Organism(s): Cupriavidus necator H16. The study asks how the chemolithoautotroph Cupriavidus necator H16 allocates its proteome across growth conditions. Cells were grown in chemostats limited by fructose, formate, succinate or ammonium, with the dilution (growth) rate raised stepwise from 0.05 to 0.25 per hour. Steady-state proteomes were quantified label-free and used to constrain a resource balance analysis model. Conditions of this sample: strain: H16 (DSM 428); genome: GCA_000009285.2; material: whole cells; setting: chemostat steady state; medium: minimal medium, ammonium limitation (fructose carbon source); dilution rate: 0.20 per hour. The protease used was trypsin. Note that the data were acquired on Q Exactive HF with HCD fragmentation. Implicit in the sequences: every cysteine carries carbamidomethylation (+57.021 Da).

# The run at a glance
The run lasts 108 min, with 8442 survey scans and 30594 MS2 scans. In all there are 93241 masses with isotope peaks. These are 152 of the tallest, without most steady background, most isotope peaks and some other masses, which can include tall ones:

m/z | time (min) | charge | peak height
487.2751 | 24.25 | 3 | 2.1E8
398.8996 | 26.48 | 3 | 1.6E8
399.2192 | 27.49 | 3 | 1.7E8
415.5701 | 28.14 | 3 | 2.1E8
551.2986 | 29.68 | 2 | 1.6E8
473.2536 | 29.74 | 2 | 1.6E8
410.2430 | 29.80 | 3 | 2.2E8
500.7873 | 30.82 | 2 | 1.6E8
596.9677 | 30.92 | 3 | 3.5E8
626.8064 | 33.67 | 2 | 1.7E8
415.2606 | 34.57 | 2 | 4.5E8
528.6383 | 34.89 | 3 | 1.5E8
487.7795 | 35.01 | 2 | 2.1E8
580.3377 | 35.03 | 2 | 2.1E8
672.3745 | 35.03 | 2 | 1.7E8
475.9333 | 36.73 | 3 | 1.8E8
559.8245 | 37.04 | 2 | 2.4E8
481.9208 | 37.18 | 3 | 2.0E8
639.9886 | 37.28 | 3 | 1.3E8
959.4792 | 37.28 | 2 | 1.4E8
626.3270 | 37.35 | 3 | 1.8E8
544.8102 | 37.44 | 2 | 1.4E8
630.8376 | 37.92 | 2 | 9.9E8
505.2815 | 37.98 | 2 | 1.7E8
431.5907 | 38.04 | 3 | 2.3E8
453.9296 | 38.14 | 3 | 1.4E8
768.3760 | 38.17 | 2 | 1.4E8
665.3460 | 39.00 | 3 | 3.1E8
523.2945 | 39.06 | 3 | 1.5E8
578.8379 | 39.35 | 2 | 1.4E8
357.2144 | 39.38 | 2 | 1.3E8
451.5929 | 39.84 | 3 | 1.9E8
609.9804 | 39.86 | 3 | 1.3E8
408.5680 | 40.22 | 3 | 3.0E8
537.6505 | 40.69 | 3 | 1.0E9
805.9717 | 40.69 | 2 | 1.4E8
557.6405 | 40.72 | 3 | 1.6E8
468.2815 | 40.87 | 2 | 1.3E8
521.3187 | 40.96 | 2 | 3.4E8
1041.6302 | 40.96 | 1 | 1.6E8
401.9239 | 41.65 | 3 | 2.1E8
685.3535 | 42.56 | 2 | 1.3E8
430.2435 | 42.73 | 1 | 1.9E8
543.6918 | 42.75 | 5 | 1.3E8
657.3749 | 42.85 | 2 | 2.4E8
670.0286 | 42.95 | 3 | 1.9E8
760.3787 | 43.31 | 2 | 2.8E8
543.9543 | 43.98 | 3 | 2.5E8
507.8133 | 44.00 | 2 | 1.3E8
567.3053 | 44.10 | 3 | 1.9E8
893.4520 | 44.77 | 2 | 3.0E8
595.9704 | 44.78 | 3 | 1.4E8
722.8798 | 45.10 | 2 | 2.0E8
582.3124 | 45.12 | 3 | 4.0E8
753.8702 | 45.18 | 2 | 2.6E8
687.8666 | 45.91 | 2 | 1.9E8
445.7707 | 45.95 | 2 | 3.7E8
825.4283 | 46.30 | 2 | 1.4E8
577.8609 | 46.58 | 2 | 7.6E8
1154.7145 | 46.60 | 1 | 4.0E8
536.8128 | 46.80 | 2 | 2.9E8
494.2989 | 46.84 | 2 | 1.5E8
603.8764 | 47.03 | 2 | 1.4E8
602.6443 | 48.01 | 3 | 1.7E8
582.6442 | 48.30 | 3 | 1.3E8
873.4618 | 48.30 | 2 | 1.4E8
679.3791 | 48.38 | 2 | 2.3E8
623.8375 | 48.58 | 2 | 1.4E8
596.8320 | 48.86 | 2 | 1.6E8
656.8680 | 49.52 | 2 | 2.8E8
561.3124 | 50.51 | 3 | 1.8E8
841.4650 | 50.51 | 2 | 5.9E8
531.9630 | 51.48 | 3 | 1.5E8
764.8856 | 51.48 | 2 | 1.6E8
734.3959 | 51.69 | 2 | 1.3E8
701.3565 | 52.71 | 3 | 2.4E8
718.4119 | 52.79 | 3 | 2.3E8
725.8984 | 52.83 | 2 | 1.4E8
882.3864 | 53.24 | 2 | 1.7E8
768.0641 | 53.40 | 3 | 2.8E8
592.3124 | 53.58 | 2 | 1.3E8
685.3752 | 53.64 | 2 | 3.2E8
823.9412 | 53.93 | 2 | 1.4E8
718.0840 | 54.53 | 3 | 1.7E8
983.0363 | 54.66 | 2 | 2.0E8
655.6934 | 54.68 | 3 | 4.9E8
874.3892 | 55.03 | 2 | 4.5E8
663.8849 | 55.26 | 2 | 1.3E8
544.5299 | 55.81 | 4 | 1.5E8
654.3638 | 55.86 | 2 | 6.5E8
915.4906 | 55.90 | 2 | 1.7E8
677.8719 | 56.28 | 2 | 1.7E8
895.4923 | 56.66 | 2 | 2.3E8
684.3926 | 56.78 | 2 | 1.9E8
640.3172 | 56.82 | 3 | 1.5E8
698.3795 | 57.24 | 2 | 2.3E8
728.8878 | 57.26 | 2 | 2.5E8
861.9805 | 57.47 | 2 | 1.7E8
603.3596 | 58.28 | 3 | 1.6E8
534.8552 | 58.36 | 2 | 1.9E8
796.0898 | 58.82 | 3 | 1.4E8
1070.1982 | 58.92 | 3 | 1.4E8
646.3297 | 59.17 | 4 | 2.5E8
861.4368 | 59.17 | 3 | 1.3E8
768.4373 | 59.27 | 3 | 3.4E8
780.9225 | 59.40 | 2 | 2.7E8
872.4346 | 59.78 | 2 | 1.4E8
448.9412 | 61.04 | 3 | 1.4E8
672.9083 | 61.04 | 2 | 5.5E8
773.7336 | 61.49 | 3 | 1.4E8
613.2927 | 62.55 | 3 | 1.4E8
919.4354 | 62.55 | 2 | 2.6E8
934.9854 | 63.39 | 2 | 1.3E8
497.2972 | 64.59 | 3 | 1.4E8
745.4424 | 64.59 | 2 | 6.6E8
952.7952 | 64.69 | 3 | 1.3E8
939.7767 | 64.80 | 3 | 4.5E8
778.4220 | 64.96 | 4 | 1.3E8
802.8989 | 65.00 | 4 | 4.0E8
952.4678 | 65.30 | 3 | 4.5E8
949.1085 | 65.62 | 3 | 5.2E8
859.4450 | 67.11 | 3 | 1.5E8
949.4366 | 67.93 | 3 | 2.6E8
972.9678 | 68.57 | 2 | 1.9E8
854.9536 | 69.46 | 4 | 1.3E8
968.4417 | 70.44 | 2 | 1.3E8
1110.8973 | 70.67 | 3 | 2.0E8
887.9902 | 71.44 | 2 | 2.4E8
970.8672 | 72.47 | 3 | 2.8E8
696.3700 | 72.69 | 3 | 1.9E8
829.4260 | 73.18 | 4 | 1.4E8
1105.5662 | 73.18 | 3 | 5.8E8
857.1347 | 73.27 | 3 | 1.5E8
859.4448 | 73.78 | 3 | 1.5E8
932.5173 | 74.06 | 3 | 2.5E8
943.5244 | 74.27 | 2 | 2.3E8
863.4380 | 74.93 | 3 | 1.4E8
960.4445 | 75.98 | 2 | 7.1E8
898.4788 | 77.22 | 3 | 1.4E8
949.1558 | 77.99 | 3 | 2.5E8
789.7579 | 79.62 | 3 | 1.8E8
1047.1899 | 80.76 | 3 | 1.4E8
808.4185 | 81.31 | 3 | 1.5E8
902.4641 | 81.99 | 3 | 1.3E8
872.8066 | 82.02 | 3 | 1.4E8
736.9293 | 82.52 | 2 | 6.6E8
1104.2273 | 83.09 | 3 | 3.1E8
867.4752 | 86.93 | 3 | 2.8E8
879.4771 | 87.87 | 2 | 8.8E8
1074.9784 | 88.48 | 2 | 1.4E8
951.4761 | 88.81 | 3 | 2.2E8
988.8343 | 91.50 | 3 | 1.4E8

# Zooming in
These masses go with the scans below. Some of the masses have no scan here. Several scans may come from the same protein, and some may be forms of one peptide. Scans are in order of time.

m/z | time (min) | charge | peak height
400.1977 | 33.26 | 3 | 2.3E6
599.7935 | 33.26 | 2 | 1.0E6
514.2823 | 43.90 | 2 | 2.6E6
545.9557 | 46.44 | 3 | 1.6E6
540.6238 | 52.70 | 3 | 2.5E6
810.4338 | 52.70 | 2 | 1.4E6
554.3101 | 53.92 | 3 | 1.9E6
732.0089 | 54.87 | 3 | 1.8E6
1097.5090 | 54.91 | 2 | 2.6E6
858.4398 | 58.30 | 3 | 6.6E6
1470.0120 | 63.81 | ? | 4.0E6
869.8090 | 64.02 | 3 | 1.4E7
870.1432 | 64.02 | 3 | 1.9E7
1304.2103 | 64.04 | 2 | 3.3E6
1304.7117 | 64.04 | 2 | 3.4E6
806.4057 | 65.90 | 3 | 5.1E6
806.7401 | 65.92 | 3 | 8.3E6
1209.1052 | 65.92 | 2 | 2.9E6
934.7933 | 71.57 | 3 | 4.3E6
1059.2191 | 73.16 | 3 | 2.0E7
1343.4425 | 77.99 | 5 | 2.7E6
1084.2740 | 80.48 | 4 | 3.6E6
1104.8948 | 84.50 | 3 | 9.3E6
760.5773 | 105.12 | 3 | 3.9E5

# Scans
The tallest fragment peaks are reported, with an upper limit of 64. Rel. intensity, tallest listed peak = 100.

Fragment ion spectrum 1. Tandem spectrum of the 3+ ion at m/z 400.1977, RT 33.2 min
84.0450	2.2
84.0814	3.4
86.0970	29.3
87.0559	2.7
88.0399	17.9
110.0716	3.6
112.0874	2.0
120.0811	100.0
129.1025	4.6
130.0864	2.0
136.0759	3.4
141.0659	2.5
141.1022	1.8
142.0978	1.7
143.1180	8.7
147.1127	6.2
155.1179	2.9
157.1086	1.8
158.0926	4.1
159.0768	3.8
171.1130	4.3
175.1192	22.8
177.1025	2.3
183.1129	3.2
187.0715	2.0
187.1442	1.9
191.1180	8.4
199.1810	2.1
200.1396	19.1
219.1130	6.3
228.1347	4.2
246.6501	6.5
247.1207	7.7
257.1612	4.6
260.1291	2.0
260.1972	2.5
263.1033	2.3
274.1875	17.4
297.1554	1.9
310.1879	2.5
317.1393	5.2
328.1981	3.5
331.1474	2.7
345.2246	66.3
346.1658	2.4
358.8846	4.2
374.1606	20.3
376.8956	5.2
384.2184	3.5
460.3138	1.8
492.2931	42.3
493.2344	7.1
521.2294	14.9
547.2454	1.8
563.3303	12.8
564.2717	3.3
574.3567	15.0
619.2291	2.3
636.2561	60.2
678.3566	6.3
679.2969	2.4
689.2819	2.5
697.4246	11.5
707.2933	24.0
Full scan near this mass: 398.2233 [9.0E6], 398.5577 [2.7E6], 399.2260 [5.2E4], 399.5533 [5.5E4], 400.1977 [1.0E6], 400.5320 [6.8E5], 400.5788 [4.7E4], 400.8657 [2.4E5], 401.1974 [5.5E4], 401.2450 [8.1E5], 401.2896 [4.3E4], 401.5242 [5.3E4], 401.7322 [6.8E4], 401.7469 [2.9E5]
Matched peaks:
175.1192: y1
274.1875: y2
345.2246: y3
492.2931: y4
246.6501: y4^2+
563.3303: y5
678.3566: y6
317.1393: b2
374.1606: b3
521.2294: b4
636.2561: b5
707.2933: b6
157.1086: y1-H2O
158.0926: y1-NH3
257.1612: y2-NH3
328.1981: y3-NH3
619.2291: b5-NH3
689.2819: b6-H2O
346.1658: a3
493.2344: a4
679.2969: a6
143.1180: int(AV-CO)
159.0768: int(DA-CO)
171.1130: int(AV)
187.0715: int(DA)
191.1180: int(AF-CO)
219.1130: int(AF)
263.1033: int(FD)
88.0399: D immonium
112.0874: R-NH3 immonium
120.0811: F immonium
Match: RCGFDAFAVR
ID confidence: secure, 99%

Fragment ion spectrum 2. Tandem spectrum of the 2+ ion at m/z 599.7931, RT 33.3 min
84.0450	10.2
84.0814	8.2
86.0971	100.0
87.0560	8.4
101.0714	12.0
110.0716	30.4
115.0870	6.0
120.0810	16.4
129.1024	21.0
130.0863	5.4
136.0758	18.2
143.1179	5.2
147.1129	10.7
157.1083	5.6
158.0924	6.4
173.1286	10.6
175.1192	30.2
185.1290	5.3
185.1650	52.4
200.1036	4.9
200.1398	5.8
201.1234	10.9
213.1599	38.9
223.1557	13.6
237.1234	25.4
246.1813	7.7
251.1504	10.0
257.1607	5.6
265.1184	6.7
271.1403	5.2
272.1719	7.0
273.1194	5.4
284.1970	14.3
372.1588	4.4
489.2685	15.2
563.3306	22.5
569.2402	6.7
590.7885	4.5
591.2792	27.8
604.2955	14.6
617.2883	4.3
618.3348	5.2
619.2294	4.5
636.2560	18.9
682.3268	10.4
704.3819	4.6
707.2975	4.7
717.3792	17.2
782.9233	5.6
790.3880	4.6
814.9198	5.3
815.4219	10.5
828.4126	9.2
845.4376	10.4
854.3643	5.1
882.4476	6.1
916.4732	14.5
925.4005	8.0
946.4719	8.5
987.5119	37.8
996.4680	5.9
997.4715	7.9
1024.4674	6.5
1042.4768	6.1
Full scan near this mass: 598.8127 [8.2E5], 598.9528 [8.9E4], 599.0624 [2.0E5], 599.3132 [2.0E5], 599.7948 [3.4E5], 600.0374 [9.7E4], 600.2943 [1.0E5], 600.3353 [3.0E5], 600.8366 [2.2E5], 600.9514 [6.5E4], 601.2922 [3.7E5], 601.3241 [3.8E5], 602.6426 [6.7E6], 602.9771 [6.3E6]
Same neutral mass as scan 1, in a different charge state and at about the same time. The peaks in common include that scan's b5, b6, y1 and y5.
Matched peaks:
175.1192: y1
563.3306: y5
882.4476: y8
1042.4768: y9
636.2560: b5
707.2975: b6
854.3643: b7
925.4005: b8
1024.4674: b9
157.1083: y1-H2O
158.0924: y1-NH3
257.1607: y2-NH3
619.2294: b5-NH3
996.4680: a9
590.7885: precursor-H2O^2+
591.2792: precursor-NH3^2+
120.0810: F immonium
Match: RCGFDAFAVR
ID confidence: secure, 99%
Another precursor seems to contribute: VLAAQLDGADVK (2+), giving y1 147.1129, b2 213.1599, y2 246.1813, b3 284.1970, y5 489.2685, y6 604.2955, y7 717.3792, y8 845.4376, y9 916.4732, y10 987.5119

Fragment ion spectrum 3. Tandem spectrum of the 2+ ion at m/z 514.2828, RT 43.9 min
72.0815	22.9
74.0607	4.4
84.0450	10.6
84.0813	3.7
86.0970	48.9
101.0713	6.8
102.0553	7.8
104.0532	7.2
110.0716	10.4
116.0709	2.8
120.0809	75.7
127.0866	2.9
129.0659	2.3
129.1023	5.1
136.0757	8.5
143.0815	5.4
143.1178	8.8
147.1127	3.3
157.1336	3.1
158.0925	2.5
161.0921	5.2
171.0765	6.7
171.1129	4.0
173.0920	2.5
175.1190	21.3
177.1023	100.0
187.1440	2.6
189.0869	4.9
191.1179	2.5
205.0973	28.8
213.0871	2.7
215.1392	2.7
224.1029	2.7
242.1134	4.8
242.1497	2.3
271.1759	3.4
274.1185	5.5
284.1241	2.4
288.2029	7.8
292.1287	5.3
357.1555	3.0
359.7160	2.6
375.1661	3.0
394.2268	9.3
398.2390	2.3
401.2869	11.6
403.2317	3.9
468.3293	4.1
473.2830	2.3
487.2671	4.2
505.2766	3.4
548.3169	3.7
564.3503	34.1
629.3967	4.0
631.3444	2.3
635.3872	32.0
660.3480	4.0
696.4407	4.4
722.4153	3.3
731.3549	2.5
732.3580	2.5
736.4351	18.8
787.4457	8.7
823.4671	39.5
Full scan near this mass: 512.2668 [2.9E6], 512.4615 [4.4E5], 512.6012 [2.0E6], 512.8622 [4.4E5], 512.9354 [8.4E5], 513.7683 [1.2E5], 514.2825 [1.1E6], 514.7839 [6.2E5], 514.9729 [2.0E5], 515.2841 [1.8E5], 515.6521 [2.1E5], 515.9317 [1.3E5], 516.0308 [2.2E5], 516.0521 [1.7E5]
Matched peaks:
175.1190: y1
288.2029: y2
401.2869: y3
564.3503: y4
635.3872: y5
736.4351: y6
823.4671: y7
205.0973: b2
292.1287: b3
158.0925: y1-NH3
271.1759: y2-NH3
359.7160: y6-H2O^2+
403.2317: y7-H2O^2+
274.1185: b3-H2O
375.1661: b4-H2O
177.1023: a2
505.2766: precursor-H2O^2+
161.0921: int(ST-CO)
171.0765: int(ST-H2O)
173.0920: int(TA)
189.0869: int(ST)
74.0607: T immonium
86.0970: L/I immonium
120.0809: F immonium
136.0757: Y immonium
Match: GFSTAYLLR
ID confidence: secure, 99%

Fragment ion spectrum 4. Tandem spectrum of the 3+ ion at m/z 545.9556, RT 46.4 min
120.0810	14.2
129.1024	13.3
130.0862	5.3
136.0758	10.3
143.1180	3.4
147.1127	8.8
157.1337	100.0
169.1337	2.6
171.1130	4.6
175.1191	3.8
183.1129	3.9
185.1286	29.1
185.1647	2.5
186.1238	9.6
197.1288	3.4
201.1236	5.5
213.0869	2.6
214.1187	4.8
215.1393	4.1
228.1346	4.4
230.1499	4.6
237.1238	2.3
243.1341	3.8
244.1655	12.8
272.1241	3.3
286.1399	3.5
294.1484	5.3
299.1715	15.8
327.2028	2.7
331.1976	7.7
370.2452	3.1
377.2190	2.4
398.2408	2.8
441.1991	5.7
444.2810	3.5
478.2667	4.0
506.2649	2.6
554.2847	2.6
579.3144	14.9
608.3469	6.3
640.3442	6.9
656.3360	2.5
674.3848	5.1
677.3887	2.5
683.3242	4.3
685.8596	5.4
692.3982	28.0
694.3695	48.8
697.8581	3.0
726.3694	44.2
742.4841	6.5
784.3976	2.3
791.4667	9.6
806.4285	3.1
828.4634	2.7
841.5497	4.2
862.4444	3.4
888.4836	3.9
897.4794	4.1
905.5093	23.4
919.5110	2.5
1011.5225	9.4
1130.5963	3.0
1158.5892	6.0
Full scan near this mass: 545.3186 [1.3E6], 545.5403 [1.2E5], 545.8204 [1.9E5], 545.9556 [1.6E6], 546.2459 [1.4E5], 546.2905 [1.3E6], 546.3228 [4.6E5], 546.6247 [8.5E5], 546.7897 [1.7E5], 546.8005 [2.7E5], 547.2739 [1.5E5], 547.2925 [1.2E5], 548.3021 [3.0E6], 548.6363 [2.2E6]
Matched peaks:
147.1127: y1
294.1484: y2
640.3442: y10^2+
697.8581: y11^2+
726.3694: y12^2+
185.1286: b2
129.1024: y1-H2O
130.0862: y1-NH3
230.1499: y2-CH4SO
377.2190: y3-CH4SO
608.3469: y10-CH4SO^2+
694.3695: y12-CH4SO^2+
157.1337: a2
272.1241: int(GDV)
286.1399: int(IGD)
120.0810: F immonium
Match: AIGDVLRDQLNFM[Oxidation]K
ID confidence: probable, 90%
Another precursor seems to contribute: ALNVLTFSPK (2+), giving y2 244.1655, b3 299.1715, y3 331.1976, b4 398.2408, y4 478.2667, y5 579.3144, y6 692.3982, y7 791.4667, y8 905.5093

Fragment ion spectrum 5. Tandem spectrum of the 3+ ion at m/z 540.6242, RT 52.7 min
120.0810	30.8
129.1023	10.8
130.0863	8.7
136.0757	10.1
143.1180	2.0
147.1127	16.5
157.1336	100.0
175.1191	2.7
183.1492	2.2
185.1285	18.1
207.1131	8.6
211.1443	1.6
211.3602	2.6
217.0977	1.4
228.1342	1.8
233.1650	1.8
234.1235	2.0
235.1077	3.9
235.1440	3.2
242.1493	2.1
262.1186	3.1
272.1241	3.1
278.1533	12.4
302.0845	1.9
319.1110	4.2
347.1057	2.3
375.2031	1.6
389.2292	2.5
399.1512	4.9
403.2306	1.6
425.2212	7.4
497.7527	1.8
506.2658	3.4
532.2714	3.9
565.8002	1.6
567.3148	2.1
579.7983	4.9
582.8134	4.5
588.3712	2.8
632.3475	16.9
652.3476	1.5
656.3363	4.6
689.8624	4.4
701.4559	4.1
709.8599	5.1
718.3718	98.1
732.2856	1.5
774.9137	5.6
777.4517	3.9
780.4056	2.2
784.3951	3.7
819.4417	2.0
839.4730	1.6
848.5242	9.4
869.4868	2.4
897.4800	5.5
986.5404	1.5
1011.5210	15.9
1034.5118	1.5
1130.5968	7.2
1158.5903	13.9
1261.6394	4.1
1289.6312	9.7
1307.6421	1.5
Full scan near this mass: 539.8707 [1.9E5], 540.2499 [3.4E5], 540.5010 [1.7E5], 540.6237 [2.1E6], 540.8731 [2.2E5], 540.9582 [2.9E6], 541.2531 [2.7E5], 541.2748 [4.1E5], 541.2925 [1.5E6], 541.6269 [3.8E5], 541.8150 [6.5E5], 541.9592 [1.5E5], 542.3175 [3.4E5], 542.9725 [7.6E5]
Relative to scan 4, the neutral mass is about 15.99 Da lighter. The peaks in common include scan 4's b2 and y1. Moved by the same mass, divided by the ion's charge: scan 4's y2 to 278.1533, y10^2+ to 632.3475, y11^2+ to 689.8624, y12^2+ to 718.3718.
Matched peaks:
147.1127: y1
278.1533: y2
425.2212: y3
652.3476: y5
780.4056: y6
582.8134: y9^2+
632.3475: y10^2+
689.8624: y11^2+
718.3718: y12^2+
774.9137: y13^2+
185.1285: b2
242.1493: b3
129.1023: y1-H2O
130.0863: y1-NH3
1034.5118: y8-NH3
709.8599: y12-NH3^2+
157.1336: a2
228.1342: int(LN)
234.1235: int(NF-CO)
262.1186: int(NF)
272.1241: int(GDV)
375.2031: int(LNF)
120.0810: F immonium
Match: AIGDVLRDQLNFMK
ID confidence: secure, 99%

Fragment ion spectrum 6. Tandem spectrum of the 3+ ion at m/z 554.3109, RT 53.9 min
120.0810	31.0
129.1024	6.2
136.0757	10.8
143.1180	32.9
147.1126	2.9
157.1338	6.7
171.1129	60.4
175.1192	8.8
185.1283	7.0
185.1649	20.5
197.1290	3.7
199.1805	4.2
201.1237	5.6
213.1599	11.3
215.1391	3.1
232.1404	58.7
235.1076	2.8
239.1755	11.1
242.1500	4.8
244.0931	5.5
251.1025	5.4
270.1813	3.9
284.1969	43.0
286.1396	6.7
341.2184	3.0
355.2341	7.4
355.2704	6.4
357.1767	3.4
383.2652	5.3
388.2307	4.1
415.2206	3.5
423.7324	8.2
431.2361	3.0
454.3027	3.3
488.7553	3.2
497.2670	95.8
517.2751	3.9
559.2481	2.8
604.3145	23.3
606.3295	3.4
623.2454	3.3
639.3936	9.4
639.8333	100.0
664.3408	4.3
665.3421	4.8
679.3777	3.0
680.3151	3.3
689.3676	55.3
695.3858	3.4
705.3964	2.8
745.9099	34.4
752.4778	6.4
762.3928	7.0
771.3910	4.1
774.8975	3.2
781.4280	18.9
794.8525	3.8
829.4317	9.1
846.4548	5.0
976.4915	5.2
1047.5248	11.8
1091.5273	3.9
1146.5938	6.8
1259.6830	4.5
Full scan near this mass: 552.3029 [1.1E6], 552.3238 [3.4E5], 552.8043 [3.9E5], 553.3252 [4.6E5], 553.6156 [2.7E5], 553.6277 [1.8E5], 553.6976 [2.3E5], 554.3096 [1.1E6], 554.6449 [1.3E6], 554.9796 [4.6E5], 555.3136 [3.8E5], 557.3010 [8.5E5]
Matched peaks:
175.1192: y1
232.1404: y2
846.4548: y7
423.7324: y7^2+
497.2670: y8^2+
604.3145: y10^2+
639.8333: y11^2+
689.3676: y12^2+
745.9099: y13^2+
781.4280: y14^2+
171.1129: b2
284.1969: b3
383.2652: b4
454.3027: b5
829.4317: y7-NH3
415.2206: y7-NH3^2+
976.4915: y8-NH3
488.7553: y8-NH3^2+
1091.5273: y9-NH3
143.1180: a2
355.2704: a4
157.1338: int(AL-CO)
185.1283: int(AL)
185.1649: int(LV-CO)
197.1290: int(PV)
213.1599: int(LV)
270.1813: int(VAV)
286.1396: int(AVD)
355.2341: int(ALVA)
120.0810: F immonium
Match: VALVAVDFPVFRDGR
ID confidence: secure, 99%

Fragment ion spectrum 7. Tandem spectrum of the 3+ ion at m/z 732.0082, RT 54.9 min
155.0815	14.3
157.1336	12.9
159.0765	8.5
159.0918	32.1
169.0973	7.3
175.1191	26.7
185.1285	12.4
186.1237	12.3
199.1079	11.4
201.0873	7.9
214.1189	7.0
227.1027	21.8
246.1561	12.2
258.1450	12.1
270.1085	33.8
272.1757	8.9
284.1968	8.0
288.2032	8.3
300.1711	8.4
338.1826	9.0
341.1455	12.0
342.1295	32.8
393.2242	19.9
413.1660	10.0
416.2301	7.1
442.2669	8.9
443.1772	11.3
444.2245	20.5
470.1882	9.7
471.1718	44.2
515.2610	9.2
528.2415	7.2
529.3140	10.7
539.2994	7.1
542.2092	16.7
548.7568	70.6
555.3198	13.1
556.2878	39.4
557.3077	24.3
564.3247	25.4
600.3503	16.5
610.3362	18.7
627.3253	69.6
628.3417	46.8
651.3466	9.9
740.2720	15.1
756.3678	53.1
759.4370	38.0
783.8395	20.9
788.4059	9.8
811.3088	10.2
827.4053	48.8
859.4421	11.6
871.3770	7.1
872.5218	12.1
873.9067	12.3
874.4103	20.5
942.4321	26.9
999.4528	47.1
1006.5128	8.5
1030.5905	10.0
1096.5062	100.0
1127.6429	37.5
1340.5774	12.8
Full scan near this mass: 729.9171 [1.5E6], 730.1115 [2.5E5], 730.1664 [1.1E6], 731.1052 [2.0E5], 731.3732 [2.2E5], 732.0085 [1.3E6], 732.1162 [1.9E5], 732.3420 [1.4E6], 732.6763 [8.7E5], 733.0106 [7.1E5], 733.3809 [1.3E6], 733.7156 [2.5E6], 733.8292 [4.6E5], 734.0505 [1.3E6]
Matched peaks:
175.1191: y1
246.1561: y2
393.2242: y3
556.2878: y4
627.3253: y5
756.3678: y6
827.4053: y7
942.4321: y8
999.4528: y9
1096.5062: y10
548.7568: y10^2+
1340.5774: y12
783.8395: y14^2+
159.0765: b2
258.1450: b3
444.2245: b4
557.3077: b5
628.3417: b6
539.2994: b5-H2O
610.3362: b6-H2O
416.2301: a4
529.3140: a5
600.3503: a6
155.0815: int(PG)
157.1336: int(LA-CO)
169.0973: int(AP)
185.1285: int(LA)
199.1079: int(PE-CO)
201.0873: int(AE)
227.1027: int(PE)
270.1085: int(PGD)
272.1757: int(WL-CO)
300.1711: int(WL)
341.1455: int(PGDA)
342.1295: int(PED)
413.1660: int(APED)
470.1882: int(PGDAE)
471.1718: int(PEDE)
159.0918: W immonium
Match: TGVWLAPEDEPGDAEAYFAR
ID confidence: secure, 99%

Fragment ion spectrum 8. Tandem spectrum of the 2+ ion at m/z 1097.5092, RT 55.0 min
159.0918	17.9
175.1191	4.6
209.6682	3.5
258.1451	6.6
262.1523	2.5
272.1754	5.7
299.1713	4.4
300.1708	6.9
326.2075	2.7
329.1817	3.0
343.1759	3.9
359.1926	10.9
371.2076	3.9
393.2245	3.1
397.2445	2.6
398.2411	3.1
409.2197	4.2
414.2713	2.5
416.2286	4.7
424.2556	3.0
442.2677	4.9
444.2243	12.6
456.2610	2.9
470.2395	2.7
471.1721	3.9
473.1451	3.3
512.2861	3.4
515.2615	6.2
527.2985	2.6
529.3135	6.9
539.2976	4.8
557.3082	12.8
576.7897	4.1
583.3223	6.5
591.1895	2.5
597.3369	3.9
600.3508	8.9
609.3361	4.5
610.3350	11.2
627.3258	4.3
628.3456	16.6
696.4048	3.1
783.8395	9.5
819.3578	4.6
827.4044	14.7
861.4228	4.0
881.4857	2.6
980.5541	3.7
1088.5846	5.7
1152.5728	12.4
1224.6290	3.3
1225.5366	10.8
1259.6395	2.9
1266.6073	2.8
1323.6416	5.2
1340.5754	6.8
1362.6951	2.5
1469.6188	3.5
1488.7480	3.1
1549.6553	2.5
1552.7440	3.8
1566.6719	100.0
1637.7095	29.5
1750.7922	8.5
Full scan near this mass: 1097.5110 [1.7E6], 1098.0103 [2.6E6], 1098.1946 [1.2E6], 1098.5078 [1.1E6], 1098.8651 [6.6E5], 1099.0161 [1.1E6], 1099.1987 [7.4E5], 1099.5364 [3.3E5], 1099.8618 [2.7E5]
The same neutral mass as scan 7, in a different charge state and at about the same time. Shared peaks include scan 7's b5, b6, y1, y3, y5, y7, y12 and y14^2+.
Matched peaks:
175.1191: y1
393.2245: y3
627.3258: y5
827.4044: y7
1340.5754: y12
1469.6188: y13
1566.6719: y14
783.8395: y14^2+
1637.7095: y15
819.3578: y15^2+
1750.7922: y16
258.1451: b3
444.2243: b4
557.3082: b5
628.3456: b6
539.2976: b5-H2O
610.3350: b6-H2O
416.2286: a4
529.3135: a5
600.3508: a6
272.1754: int(WL-CO)
300.1708: int(WL)
343.1759: int(GVW)
371.2076: int(WLA)
456.2610: int(GVWL)
471.1721: int(PEDE)
159.0918: W immonium
Match: TGVWLAPEDEPGDAEAYFAR
ID confidence: secure, 99%

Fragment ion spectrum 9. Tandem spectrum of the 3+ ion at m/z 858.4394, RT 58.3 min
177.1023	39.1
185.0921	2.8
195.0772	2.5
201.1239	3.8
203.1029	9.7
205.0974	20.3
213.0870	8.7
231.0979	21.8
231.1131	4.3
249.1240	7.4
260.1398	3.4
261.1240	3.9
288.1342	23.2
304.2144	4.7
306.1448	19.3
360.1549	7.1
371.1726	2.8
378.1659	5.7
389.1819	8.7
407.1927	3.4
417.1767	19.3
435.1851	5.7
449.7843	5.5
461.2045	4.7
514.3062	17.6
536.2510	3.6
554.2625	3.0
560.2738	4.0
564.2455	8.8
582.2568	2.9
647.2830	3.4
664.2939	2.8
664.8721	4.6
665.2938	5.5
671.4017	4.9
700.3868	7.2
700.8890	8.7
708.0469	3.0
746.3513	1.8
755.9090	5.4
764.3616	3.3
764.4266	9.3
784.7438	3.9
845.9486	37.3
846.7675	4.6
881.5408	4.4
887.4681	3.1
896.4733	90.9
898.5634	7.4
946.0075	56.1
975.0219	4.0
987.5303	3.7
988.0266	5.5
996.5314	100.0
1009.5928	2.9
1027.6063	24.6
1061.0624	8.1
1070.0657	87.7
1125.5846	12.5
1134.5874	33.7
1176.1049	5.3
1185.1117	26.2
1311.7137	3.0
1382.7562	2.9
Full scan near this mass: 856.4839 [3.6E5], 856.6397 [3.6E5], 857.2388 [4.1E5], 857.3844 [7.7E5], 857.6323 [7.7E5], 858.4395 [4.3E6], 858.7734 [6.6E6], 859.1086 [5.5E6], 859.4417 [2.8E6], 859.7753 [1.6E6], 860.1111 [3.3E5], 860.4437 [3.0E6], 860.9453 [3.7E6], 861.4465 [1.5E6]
Matched peaks:
898.5634: y7
449.7843: y7^2+
1027.6063: y8
514.3062: y8^2+
664.8721: y11^2+
700.3868: y12^2+
845.9486: y14^2+
896.4733: y15^2+
946.0075: y16^2+
996.5314: y17^2+
1070.0657: y18^2+
1134.5874: y19^2+
1185.1117: y20^2+
205.0974: b2
306.1448: b3
435.1851: b4
582.2568: b5
671.4017: y5-NH3
881.5408: y7-NH3
1009.5928: y8-H2O
1311.7137: y11-NH3
755.9090: y13-NH3^2+
887.4681: y15-H2O^2+
987.5303: y17-H2O^2+
988.0266: y17-NH3^2+
1061.0624: y18-H2O^2+
1176.1049: y20-H2O^2+
288.1342: b3-H2O
417.1767: b4-H2O
564.2455: b5-H2O
665.2938: b6-H2O
764.3616: b7-H2O
177.1023: a2
407.1927: a4
554.2625: a5
201.1239: int(TV)
203.1029: int(TE-CO)
213.0870: int(TE-H2O)
231.0979: int(TE)
231.1131: int(FT-H2O)
249.1240: int(FT)
360.1549: int(FTE-H2O)
378.1659: int(FTE)
700.8890: y12^2+ isotope
Match: GFTEFTVTYQASVDEPLPLFRR
ID confidence: secure, 99%

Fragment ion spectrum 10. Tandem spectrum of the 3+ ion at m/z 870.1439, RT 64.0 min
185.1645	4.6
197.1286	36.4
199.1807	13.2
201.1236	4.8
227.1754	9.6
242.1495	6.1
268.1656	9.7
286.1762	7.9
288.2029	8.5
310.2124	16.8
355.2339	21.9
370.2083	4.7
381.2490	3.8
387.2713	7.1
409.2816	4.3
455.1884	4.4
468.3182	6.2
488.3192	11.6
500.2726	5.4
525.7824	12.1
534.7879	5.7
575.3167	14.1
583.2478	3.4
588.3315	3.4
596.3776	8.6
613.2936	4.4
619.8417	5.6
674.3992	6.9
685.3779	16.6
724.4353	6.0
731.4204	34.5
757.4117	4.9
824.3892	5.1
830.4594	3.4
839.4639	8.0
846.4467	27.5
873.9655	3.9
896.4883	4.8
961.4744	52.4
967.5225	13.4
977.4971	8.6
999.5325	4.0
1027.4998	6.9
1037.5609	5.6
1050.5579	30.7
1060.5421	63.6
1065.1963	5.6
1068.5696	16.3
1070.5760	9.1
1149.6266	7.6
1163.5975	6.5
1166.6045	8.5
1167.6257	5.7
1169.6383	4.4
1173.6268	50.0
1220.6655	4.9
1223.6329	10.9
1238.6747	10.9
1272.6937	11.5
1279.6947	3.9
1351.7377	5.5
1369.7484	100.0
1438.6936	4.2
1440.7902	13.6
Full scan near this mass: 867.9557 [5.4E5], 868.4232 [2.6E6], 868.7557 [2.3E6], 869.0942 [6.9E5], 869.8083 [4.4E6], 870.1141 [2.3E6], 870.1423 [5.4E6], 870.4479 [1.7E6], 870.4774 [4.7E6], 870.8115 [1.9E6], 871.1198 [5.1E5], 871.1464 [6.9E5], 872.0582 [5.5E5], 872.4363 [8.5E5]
Matched peaks:
288.2029: y2
387.2713: y3
488.3192: y4
674.3992: y5
731.4204: y6
846.4467: y7
961.4744: y8
1060.5421: y9
1173.6268: y10
1272.6937: y11
1369.7484: y12
685.3779: y12^2+
1440.7902: y13
227.1754: b2
355.2339: b3
468.3182: b4
596.3776: b5
724.4353: b6
839.4639: b7
896.4883: b8
967.5225: b9
1068.5696: b10
1238.6747: b12
1351.7377: y12-H2O
1050.5579: b10-H2O
1149.6266: b11-H2O
1220.6655: b12-H2O
199.1807: a2
197.1286: int(PV)
201.1236: int(TV)
242.1495: int(IQ)
268.1656: int(VAP)
310.2124: int(PVI)
370.2083: int(QLQ)
381.2490: int(APVI)
409.2816: int(PVIV)
Match: IIQLQQDGATVAPVIVDDGWTVLR isolated at M+1
ID confidence: secure, 99%

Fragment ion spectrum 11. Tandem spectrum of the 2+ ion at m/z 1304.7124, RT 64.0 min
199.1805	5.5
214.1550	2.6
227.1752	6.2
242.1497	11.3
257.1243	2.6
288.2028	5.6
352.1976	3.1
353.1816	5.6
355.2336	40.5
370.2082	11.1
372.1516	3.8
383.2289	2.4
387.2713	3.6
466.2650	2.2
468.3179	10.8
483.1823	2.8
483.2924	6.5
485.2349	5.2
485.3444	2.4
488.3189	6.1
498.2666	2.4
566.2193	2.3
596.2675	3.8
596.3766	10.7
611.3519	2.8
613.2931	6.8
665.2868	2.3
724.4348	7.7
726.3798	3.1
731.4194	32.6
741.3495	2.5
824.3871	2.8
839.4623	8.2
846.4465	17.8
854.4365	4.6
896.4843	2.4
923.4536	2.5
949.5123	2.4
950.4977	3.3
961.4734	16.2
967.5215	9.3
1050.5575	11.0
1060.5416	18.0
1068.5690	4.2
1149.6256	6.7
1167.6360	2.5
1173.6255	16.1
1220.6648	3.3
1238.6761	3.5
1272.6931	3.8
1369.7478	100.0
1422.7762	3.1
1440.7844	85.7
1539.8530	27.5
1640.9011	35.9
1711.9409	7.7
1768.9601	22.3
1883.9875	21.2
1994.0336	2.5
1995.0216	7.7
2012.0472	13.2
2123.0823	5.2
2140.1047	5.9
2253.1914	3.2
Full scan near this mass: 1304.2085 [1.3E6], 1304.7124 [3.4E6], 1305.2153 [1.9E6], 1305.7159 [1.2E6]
Matched peaks:
288.2028: y2
387.2713: y3
488.3189: y4
731.4194: y6
846.4465: y7
961.4734: y8
1060.5416: y9
1173.6255: y10
1272.6931: y11
1369.7478: y12
1440.7844: y13
1539.8530: y14
1640.9011: y15
1711.9409: y16
1768.9601: y17
1883.9875: y18
2012.0472: y19
2140.1047: y20
2253.1914: y21
227.1752: b2
355.2336: b3
468.3179: b4
596.3766: b5
724.4348: b6
839.4623: b7
896.4843: b8
967.5215: b9
1068.5690: b10
1167.6360: b11
1238.6761: b12
1422.7762: y13-H2O
1994.0336: y19-H2O
1995.0216: y19-NH3
2123.0823: y20-NH3
949.5123: b9-H2O
950.4977: b9-NH3
1050.5575: b10-H2O
1149.6256: b11-H2O
1220.6648: b12-H2O
199.1805: a2
214.1550: int(IQ-CO)
242.1497: int(IQ)
257.1243: int(QQ)
370.2082: int(QLQ)
372.1516: int(QQD)
483.2924: int(IQLQ)
485.2349: int(LQQD)
498.2666: int(QLQQ)
Match: IIQLQQDGATVAPVIVDDGWTVLR isolated at M+1
ID confidence: secure, 99%

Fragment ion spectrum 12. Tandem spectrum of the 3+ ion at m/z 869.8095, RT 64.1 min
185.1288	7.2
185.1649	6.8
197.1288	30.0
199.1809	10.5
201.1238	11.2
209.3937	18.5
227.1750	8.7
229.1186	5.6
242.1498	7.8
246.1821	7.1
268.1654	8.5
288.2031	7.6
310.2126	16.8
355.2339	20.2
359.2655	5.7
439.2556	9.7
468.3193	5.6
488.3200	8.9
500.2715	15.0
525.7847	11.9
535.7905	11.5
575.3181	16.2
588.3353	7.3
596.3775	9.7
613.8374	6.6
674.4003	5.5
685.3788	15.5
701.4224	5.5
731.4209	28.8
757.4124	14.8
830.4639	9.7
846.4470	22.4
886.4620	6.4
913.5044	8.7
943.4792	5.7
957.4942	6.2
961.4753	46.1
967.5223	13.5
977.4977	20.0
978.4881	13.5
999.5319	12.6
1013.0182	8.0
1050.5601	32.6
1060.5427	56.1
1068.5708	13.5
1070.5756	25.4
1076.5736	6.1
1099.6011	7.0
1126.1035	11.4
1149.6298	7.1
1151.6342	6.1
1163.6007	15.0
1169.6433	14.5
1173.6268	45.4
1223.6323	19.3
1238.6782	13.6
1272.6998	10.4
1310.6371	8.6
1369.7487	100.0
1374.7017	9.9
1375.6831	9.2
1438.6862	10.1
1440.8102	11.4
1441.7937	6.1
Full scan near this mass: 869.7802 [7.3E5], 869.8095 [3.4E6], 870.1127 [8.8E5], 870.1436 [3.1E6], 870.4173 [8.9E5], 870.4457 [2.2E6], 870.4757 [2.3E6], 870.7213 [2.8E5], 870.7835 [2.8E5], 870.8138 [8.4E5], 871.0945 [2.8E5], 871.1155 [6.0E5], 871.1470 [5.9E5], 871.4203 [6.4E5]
Matched peaks:
288.2031: y2
488.3200: y4
674.4003: y5
731.4209: y6
846.4470: y7
961.4753: y8
1060.5427: y9
1173.6268: y10
1272.6998: y11
1369.7487: y12
685.3788: y12^2+
227.1750: b2
355.2339: b3
468.3193: b4
596.3775: b5
967.5223: b9
1068.5708: b10
1238.6782: b12
1050.5601: b10-H2O
1149.6298: b11-H2O
199.1809: a2
197.1288: int(PV)
201.1238: int(TV)
242.1498: int(IQ)
268.1654: int(VAP)
310.2126: int(PVI)
Match: IIQLQQDGATVAPVIVDDGWTVLR
ID confidence: secure, 99%

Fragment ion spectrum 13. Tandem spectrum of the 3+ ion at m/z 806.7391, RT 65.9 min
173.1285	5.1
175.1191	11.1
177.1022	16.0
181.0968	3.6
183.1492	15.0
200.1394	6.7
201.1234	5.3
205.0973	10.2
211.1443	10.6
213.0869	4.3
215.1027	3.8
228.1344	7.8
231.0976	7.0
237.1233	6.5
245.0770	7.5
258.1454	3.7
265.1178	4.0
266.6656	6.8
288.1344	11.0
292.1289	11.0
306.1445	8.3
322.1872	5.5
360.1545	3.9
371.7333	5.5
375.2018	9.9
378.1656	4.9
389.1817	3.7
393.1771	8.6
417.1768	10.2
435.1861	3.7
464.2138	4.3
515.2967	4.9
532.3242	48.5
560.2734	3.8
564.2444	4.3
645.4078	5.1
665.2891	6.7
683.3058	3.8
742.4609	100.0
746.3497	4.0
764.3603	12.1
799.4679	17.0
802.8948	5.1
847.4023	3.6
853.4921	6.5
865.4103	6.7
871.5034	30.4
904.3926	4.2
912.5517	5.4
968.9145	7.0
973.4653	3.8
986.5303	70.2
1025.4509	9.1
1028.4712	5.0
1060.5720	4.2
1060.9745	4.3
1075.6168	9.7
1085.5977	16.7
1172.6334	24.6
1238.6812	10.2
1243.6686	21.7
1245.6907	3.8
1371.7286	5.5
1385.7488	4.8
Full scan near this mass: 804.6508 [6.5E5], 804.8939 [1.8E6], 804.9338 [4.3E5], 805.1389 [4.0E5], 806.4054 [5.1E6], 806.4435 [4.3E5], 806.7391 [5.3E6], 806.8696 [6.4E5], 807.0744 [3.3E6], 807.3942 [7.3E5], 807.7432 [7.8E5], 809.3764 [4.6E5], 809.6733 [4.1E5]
Matched peaks:
175.1191: y1
322.1872: y2
532.3242: y4
266.6656: y4^2+
645.4078: y5
742.4609: y6
371.7333: y6^2+
871.5034: y7
986.5303: y8
1085.5977: y9
1172.6334: y10
1243.6686: y11
1371.7286: y12
205.0973: b2
306.1445: b3
435.1861: b4
683.3058: b6
515.2967: y4-NH3
853.4921: y7-H2O
288.1344: b3-H2O
417.1768: b4-H2O
564.2444: b5-H2O
665.2891: b6-H2O
764.3603: b7-H2O
865.4103: b8-H2O
1028.4712: b9-H2O
177.1022: a2
173.1285: int(TV-CO)
183.1492: int(PL-CO)
201.1234: int(TV)
211.1443: int(PL)
213.0869: int(TE-H2O)
215.1027: int(VD)
231.0976: int(TE)
237.1233: int(TY-CO)
245.0770: int(DE)
258.1454: int(ASV)
265.1178: int(TY)
292.1289: int(YQ)
360.1545: int(FTE-H2O)
378.1656: int(FTE)
393.1771: int(TYQ)
464.2138: int(TYQA)
Match: GFTEFTVTYQASVDEPLPLFR isolated at M+1
ID confidence: secure, 99%

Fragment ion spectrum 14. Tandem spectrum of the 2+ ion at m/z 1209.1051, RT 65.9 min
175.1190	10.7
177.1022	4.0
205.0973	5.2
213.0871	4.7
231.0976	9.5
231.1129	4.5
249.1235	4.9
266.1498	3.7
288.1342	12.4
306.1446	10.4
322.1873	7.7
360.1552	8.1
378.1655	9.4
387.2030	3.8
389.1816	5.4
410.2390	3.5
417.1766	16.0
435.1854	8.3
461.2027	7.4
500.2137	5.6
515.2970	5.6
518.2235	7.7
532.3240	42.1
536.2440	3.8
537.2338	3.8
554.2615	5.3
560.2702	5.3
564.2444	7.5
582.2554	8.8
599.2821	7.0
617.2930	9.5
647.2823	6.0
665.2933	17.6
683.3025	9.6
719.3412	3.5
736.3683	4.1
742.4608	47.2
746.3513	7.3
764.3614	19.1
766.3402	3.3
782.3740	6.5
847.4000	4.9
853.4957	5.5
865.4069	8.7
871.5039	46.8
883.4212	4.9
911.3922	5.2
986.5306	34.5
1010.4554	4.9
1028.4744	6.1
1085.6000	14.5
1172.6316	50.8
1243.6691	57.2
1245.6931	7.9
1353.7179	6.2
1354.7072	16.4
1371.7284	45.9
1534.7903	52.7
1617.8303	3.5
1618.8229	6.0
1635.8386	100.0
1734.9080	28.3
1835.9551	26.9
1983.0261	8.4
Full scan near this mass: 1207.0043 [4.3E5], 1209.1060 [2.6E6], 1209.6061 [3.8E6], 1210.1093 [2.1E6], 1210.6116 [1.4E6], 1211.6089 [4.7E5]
Compared with scan 9, the neutral mass is about 156.10 Da lighter. Recurring here: scan 9's b2, b3, b4 and b5. Moved by the same mass: that scan's y7 to 742.4608 (y6 here), y8 to 871.5039 (y7 here).
Matched peaks:
175.1190: y1
322.1873: y2
532.3240: y4
742.4608: y6
871.5039: y7
986.5306: y8
1085.6000: y9
1172.6316: y10
1243.6691: y11
1371.7284: y12
1534.7903: y13
1635.8386: y14
1734.9080: y15
1835.9551: y16
1983.0261: y17
205.0973: b2
306.1446: b3
435.1854: b4
582.2554: b5
683.3025: b6
782.3740: b7
883.4212: b8
515.2970: y4-NH3
853.4957: y7-H2O
1353.7179: y12-H2O
1354.7072: y12-NH3
1617.8303: y14-H2O
1618.8229: y14-NH3
288.1342: b3-H2O
417.1766: b4-H2O
564.2444: b5-H2O
665.2933: b6-H2O
764.3614: b7-H2O
865.4069: b8-H2O
1028.4744: b9-H2O
177.1022: a2
554.2615: a5
213.0871: int(TE-H2O)
231.0976: int(TE)
231.1129: int(FT-H2O)
249.1235: int(FT)
360.1552: int(FTE-H2O)
378.1655: int(FTE)
Match: GFTEFTVTYQASVDEPLPLFR
ID confidence: secure, 99%

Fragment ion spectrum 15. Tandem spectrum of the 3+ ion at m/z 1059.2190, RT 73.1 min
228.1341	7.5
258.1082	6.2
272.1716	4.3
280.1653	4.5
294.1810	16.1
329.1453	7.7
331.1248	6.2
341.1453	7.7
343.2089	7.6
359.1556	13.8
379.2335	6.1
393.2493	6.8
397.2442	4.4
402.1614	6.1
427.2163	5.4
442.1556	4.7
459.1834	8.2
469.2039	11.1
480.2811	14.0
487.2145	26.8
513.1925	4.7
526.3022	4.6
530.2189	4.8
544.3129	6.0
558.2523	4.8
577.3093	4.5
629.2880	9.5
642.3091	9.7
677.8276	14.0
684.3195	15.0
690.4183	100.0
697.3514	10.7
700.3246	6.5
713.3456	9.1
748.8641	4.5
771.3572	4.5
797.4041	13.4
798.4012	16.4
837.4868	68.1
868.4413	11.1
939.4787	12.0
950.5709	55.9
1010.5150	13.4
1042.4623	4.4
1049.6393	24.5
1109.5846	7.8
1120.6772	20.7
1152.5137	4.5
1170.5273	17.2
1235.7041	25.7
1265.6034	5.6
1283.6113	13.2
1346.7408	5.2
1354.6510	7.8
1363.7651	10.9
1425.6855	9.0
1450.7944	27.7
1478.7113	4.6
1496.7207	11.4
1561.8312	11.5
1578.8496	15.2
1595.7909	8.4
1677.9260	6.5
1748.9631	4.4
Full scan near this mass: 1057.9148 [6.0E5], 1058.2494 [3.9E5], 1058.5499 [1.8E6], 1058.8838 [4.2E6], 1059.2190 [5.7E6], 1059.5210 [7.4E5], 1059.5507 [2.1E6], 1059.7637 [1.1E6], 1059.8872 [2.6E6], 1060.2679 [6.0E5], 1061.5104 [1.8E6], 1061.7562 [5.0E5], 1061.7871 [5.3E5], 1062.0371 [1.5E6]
Matched peaks:
294.1810: y2
393.2493: y3
480.2811: y4
690.4183: y6
837.4868: y7
950.5709: y8
1049.6393: y9
1120.6772: y10
1235.7041: y11
1363.7651: y12
1450.7944: y13
1578.8496: y14
1677.9260: y15
1748.9631: y16
359.1556: b4
487.2145: b5
697.3514: b7
798.4012: b8
1042.4623: b10
1170.5273: b11
1283.6113: b12
1354.6510: b13
1425.6855: b14
1496.7207: b15
1595.7909: b16
1346.7408: y12-NH3
1561.8312: y14-NH3
341.1453: b4-H2O
469.2039: b5-H2O
1152.5137: b11-H2O
1265.6034: b12-H2O
1478.7113: b15-H2O
228.1341: int(VQ)
258.1082: int(EQ)
329.1453: int(AEQ)
331.1248: int(SQD)
397.2442: int(PLSV)
402.1614: int(SQDA)
427.2163: int(PLTD)
459.1834: int(QSQD)
544.3129: int(PLSVF)
684.3195: int(PLTDEQ)
Match: GTAEQPLTDEQIAAAVQSQDAVLFPLSVFK isolated at M+2
ID confidence: secure, 99%

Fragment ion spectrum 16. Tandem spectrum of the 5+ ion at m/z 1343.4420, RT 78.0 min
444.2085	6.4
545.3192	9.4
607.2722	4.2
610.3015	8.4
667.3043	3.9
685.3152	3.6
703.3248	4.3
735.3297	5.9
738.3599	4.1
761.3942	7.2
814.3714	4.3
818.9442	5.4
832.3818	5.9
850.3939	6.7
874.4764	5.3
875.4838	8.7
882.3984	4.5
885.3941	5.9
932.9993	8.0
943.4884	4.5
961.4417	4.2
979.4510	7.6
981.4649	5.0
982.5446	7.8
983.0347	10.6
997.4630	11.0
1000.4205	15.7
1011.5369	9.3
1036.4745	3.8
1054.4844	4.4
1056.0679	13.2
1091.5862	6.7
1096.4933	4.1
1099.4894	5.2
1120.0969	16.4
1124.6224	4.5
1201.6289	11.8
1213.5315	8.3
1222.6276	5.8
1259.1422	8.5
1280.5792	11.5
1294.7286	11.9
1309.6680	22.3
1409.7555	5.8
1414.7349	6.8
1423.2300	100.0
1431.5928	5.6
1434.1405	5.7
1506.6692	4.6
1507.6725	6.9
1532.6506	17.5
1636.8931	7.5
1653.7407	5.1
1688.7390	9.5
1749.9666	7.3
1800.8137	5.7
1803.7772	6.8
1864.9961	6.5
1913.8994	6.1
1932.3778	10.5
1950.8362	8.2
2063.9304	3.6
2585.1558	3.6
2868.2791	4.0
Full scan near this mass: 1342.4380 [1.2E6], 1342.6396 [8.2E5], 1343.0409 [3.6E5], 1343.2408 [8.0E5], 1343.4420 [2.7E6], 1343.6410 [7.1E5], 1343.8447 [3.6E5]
Matched peaks: none
Match: not identified

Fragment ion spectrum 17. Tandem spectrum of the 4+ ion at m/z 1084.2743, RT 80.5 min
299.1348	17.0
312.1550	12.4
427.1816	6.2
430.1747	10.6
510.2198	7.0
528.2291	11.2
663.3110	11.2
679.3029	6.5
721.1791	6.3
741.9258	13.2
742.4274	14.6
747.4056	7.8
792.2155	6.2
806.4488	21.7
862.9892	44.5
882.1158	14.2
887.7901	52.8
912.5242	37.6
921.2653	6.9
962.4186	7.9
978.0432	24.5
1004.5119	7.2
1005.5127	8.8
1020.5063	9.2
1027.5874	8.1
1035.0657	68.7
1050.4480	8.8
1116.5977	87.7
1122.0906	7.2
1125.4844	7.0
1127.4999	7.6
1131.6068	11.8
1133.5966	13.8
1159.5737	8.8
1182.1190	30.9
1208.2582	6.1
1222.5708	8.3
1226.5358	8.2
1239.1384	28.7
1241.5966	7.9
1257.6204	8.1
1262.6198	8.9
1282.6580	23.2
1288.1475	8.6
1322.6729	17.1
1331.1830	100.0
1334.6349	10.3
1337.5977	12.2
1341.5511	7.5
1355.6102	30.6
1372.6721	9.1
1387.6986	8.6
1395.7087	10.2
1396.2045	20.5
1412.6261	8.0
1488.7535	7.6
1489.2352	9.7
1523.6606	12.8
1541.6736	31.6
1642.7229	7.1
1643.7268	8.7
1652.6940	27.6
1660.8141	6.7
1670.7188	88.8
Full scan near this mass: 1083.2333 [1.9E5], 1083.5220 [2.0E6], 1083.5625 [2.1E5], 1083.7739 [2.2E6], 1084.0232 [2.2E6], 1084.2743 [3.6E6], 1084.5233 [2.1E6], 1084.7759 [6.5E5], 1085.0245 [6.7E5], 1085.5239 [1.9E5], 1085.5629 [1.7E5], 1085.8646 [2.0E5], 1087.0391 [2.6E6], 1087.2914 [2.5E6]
Matched peaks:
1027.5874: y9
741.9258: y13^2+
806.4488: y14^2+
862.9892: y15^2+
912.5242: y16^2+
978.0432: y17^2+
1035.0657: y18^2+
1116.5977: y19^2+
1182.1190: y20^2+
1239.1384: y21^2+
1282.6580: y22^2+
1331.1830: y23^2+
887.7901: y23^3+
1395.7087: y24^2+
1208.2582: y31^3+
1262.6198: y32^3+
1334.6349: y34^3+
1127.4999: b9
1355.6102: b11
1412.6261: b12
1541.6736: b13
1670.7188: b14
1050.4480: b18^2+
1322.6729: y23-NH3^2+
312.1550: b3-H2O
427.1816: b4-H2O
528.2291: b5-H2O
1222.5708: b10-H2O
1337.5977: b11-H2O
1523.6606: b13-H2O
1652.6940: b14-H2O
1643.7268: b28-H2O^2+
1642.7229: a14
299.1348: int(PSN)
430.1747: int(PSNM)
742.4274: y13^2+ isotope
1396.2045: y24^2+ isotope
Match: ESLDTYFRDLDGEEPSNMYNMVLEAVERPLLEAVMVR isolated at M+3
ID confidence: secure, 99%

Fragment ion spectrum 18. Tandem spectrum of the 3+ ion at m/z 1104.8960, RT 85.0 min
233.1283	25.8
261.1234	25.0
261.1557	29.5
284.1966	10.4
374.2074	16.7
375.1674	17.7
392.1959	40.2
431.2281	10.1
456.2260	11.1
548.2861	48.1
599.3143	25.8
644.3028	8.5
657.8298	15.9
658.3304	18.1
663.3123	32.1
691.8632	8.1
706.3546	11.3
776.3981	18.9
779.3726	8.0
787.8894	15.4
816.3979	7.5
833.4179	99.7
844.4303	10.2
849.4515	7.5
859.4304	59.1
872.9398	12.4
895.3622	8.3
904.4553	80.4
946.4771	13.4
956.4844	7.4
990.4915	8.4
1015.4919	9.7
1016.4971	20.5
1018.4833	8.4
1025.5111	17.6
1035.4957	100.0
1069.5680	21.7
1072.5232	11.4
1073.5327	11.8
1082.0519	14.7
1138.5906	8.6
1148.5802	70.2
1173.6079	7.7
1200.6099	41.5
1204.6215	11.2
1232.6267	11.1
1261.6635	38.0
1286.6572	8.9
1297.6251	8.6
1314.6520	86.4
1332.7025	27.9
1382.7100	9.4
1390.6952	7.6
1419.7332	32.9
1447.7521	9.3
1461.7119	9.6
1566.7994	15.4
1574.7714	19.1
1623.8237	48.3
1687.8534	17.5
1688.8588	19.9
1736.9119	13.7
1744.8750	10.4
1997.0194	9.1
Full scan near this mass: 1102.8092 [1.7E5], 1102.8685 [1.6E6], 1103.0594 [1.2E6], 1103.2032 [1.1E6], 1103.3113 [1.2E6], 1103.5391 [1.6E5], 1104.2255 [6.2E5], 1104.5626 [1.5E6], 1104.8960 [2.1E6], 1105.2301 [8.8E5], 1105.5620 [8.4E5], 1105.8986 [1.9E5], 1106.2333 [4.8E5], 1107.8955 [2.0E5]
Matched peaks: none
Match: none found

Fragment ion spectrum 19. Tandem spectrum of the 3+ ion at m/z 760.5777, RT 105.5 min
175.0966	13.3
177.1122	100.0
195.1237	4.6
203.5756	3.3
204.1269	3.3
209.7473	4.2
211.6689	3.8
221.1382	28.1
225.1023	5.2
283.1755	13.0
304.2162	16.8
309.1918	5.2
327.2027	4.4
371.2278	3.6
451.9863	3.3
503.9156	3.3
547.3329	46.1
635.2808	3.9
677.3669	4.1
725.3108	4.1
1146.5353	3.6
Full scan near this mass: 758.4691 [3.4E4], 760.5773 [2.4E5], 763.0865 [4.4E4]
Matched peaks: none
Match: no peptide assigned

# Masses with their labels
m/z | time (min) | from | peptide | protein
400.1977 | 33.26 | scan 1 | RCGFDAFAVR | DUF934 domain-containing protein (Q0K7E7)
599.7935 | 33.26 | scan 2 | RCGFDAFAVR | DUF934 domain-containing protein (Q0K7E7)
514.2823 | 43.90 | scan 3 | GFSTAYLLR | DUF934 domain-containing protein (Q0K7E7)
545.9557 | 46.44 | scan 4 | AIGDVLRDQLNFM[Oxidation]K | DUF934 domain-containing protein (Q0K7E7)
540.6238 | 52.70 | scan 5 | AIGDVLRDQLNFMK | DUF934 domain-containing protein (Q0K7E7)
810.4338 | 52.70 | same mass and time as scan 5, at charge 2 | AIGDVLRDQLNFMK | DUF934 domain-containing protein (Q0K7E7)
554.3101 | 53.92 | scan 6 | VALVAVDFPVFRDGR | DUF934 domain-containing protein (Q0K7E7)
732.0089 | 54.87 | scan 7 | TGVWLAPEDEPGDAEAYFAR | DUF934 domain-containing protein (Q0K7E7)
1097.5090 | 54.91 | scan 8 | TGVWLAPEDEPGDAEAYFAR | DUF934 domain-containing protein (Q0K7E7)
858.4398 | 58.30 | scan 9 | GFTEFTVTYQASVDEPLPLFRR | DUF934 domain-containing protein (Q0K7E7)
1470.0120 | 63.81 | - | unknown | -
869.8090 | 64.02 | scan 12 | IIQLQQDGATVAPVIVDDGWTVLR | DUF934 domain-containing protein (Q0K7E7)
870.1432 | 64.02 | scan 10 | IIQLQQDGATVAPVIVDDGWTVLR isolated at M+1 | DUF934 domain-containing protein (Q0K7E7)
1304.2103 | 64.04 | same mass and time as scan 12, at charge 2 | IIQLQQDGATVAPVIVDDGWTVLR | DUF934 domain-containing protein (Q0K7E7)
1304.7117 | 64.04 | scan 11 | IIQLQQDGATVAPVIVDDGWTVLR isolated at M+1 | DUF934 domain-containing protein (Q0K7E7)
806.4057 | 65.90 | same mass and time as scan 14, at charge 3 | GFTEFTVTYQASVDEPLPLFR | DUF934 domain-containing protein (Q0K7E7)
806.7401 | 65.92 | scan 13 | GFTEFTVTYQASVDEPLPLFR isolated at M+1 | DUF934 domain-containing protein (Q0K7E7)
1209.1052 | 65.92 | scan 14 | GFTEFTVTYQASVDEPLPLFR | DUF934 domain-containing protein (Q0K7E7)
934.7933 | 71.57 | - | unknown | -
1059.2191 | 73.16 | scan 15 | GTAEQPLTDEQIAAAVQSQDAVLFPLSVFK isolated at M+2 | DUF934 domain-containing protein (Q0K7E7)
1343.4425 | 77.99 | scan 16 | unknown | -
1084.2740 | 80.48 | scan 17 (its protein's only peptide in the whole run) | ESLDTYFRDLDGEEPSNMYNMVLEAVERPLLEAVMVR isolated at M+3 | Putative Fis-like DNA-binding protein (Q0KEB9) (rests on one peptide)
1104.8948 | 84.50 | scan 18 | unknown | -
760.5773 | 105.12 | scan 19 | unknown | -

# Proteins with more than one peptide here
- Scans 1, 2, 3, 4, 5, 6, 7, 8, 9, 10, 11, 12, 13, 14 and 15: 9 peptides of DUF934 domain-containing protein (H16_A2998, Q0K7E7). These scans cover residues 4-57, 71-114, 125-148 and 159-180 of its 193 residues.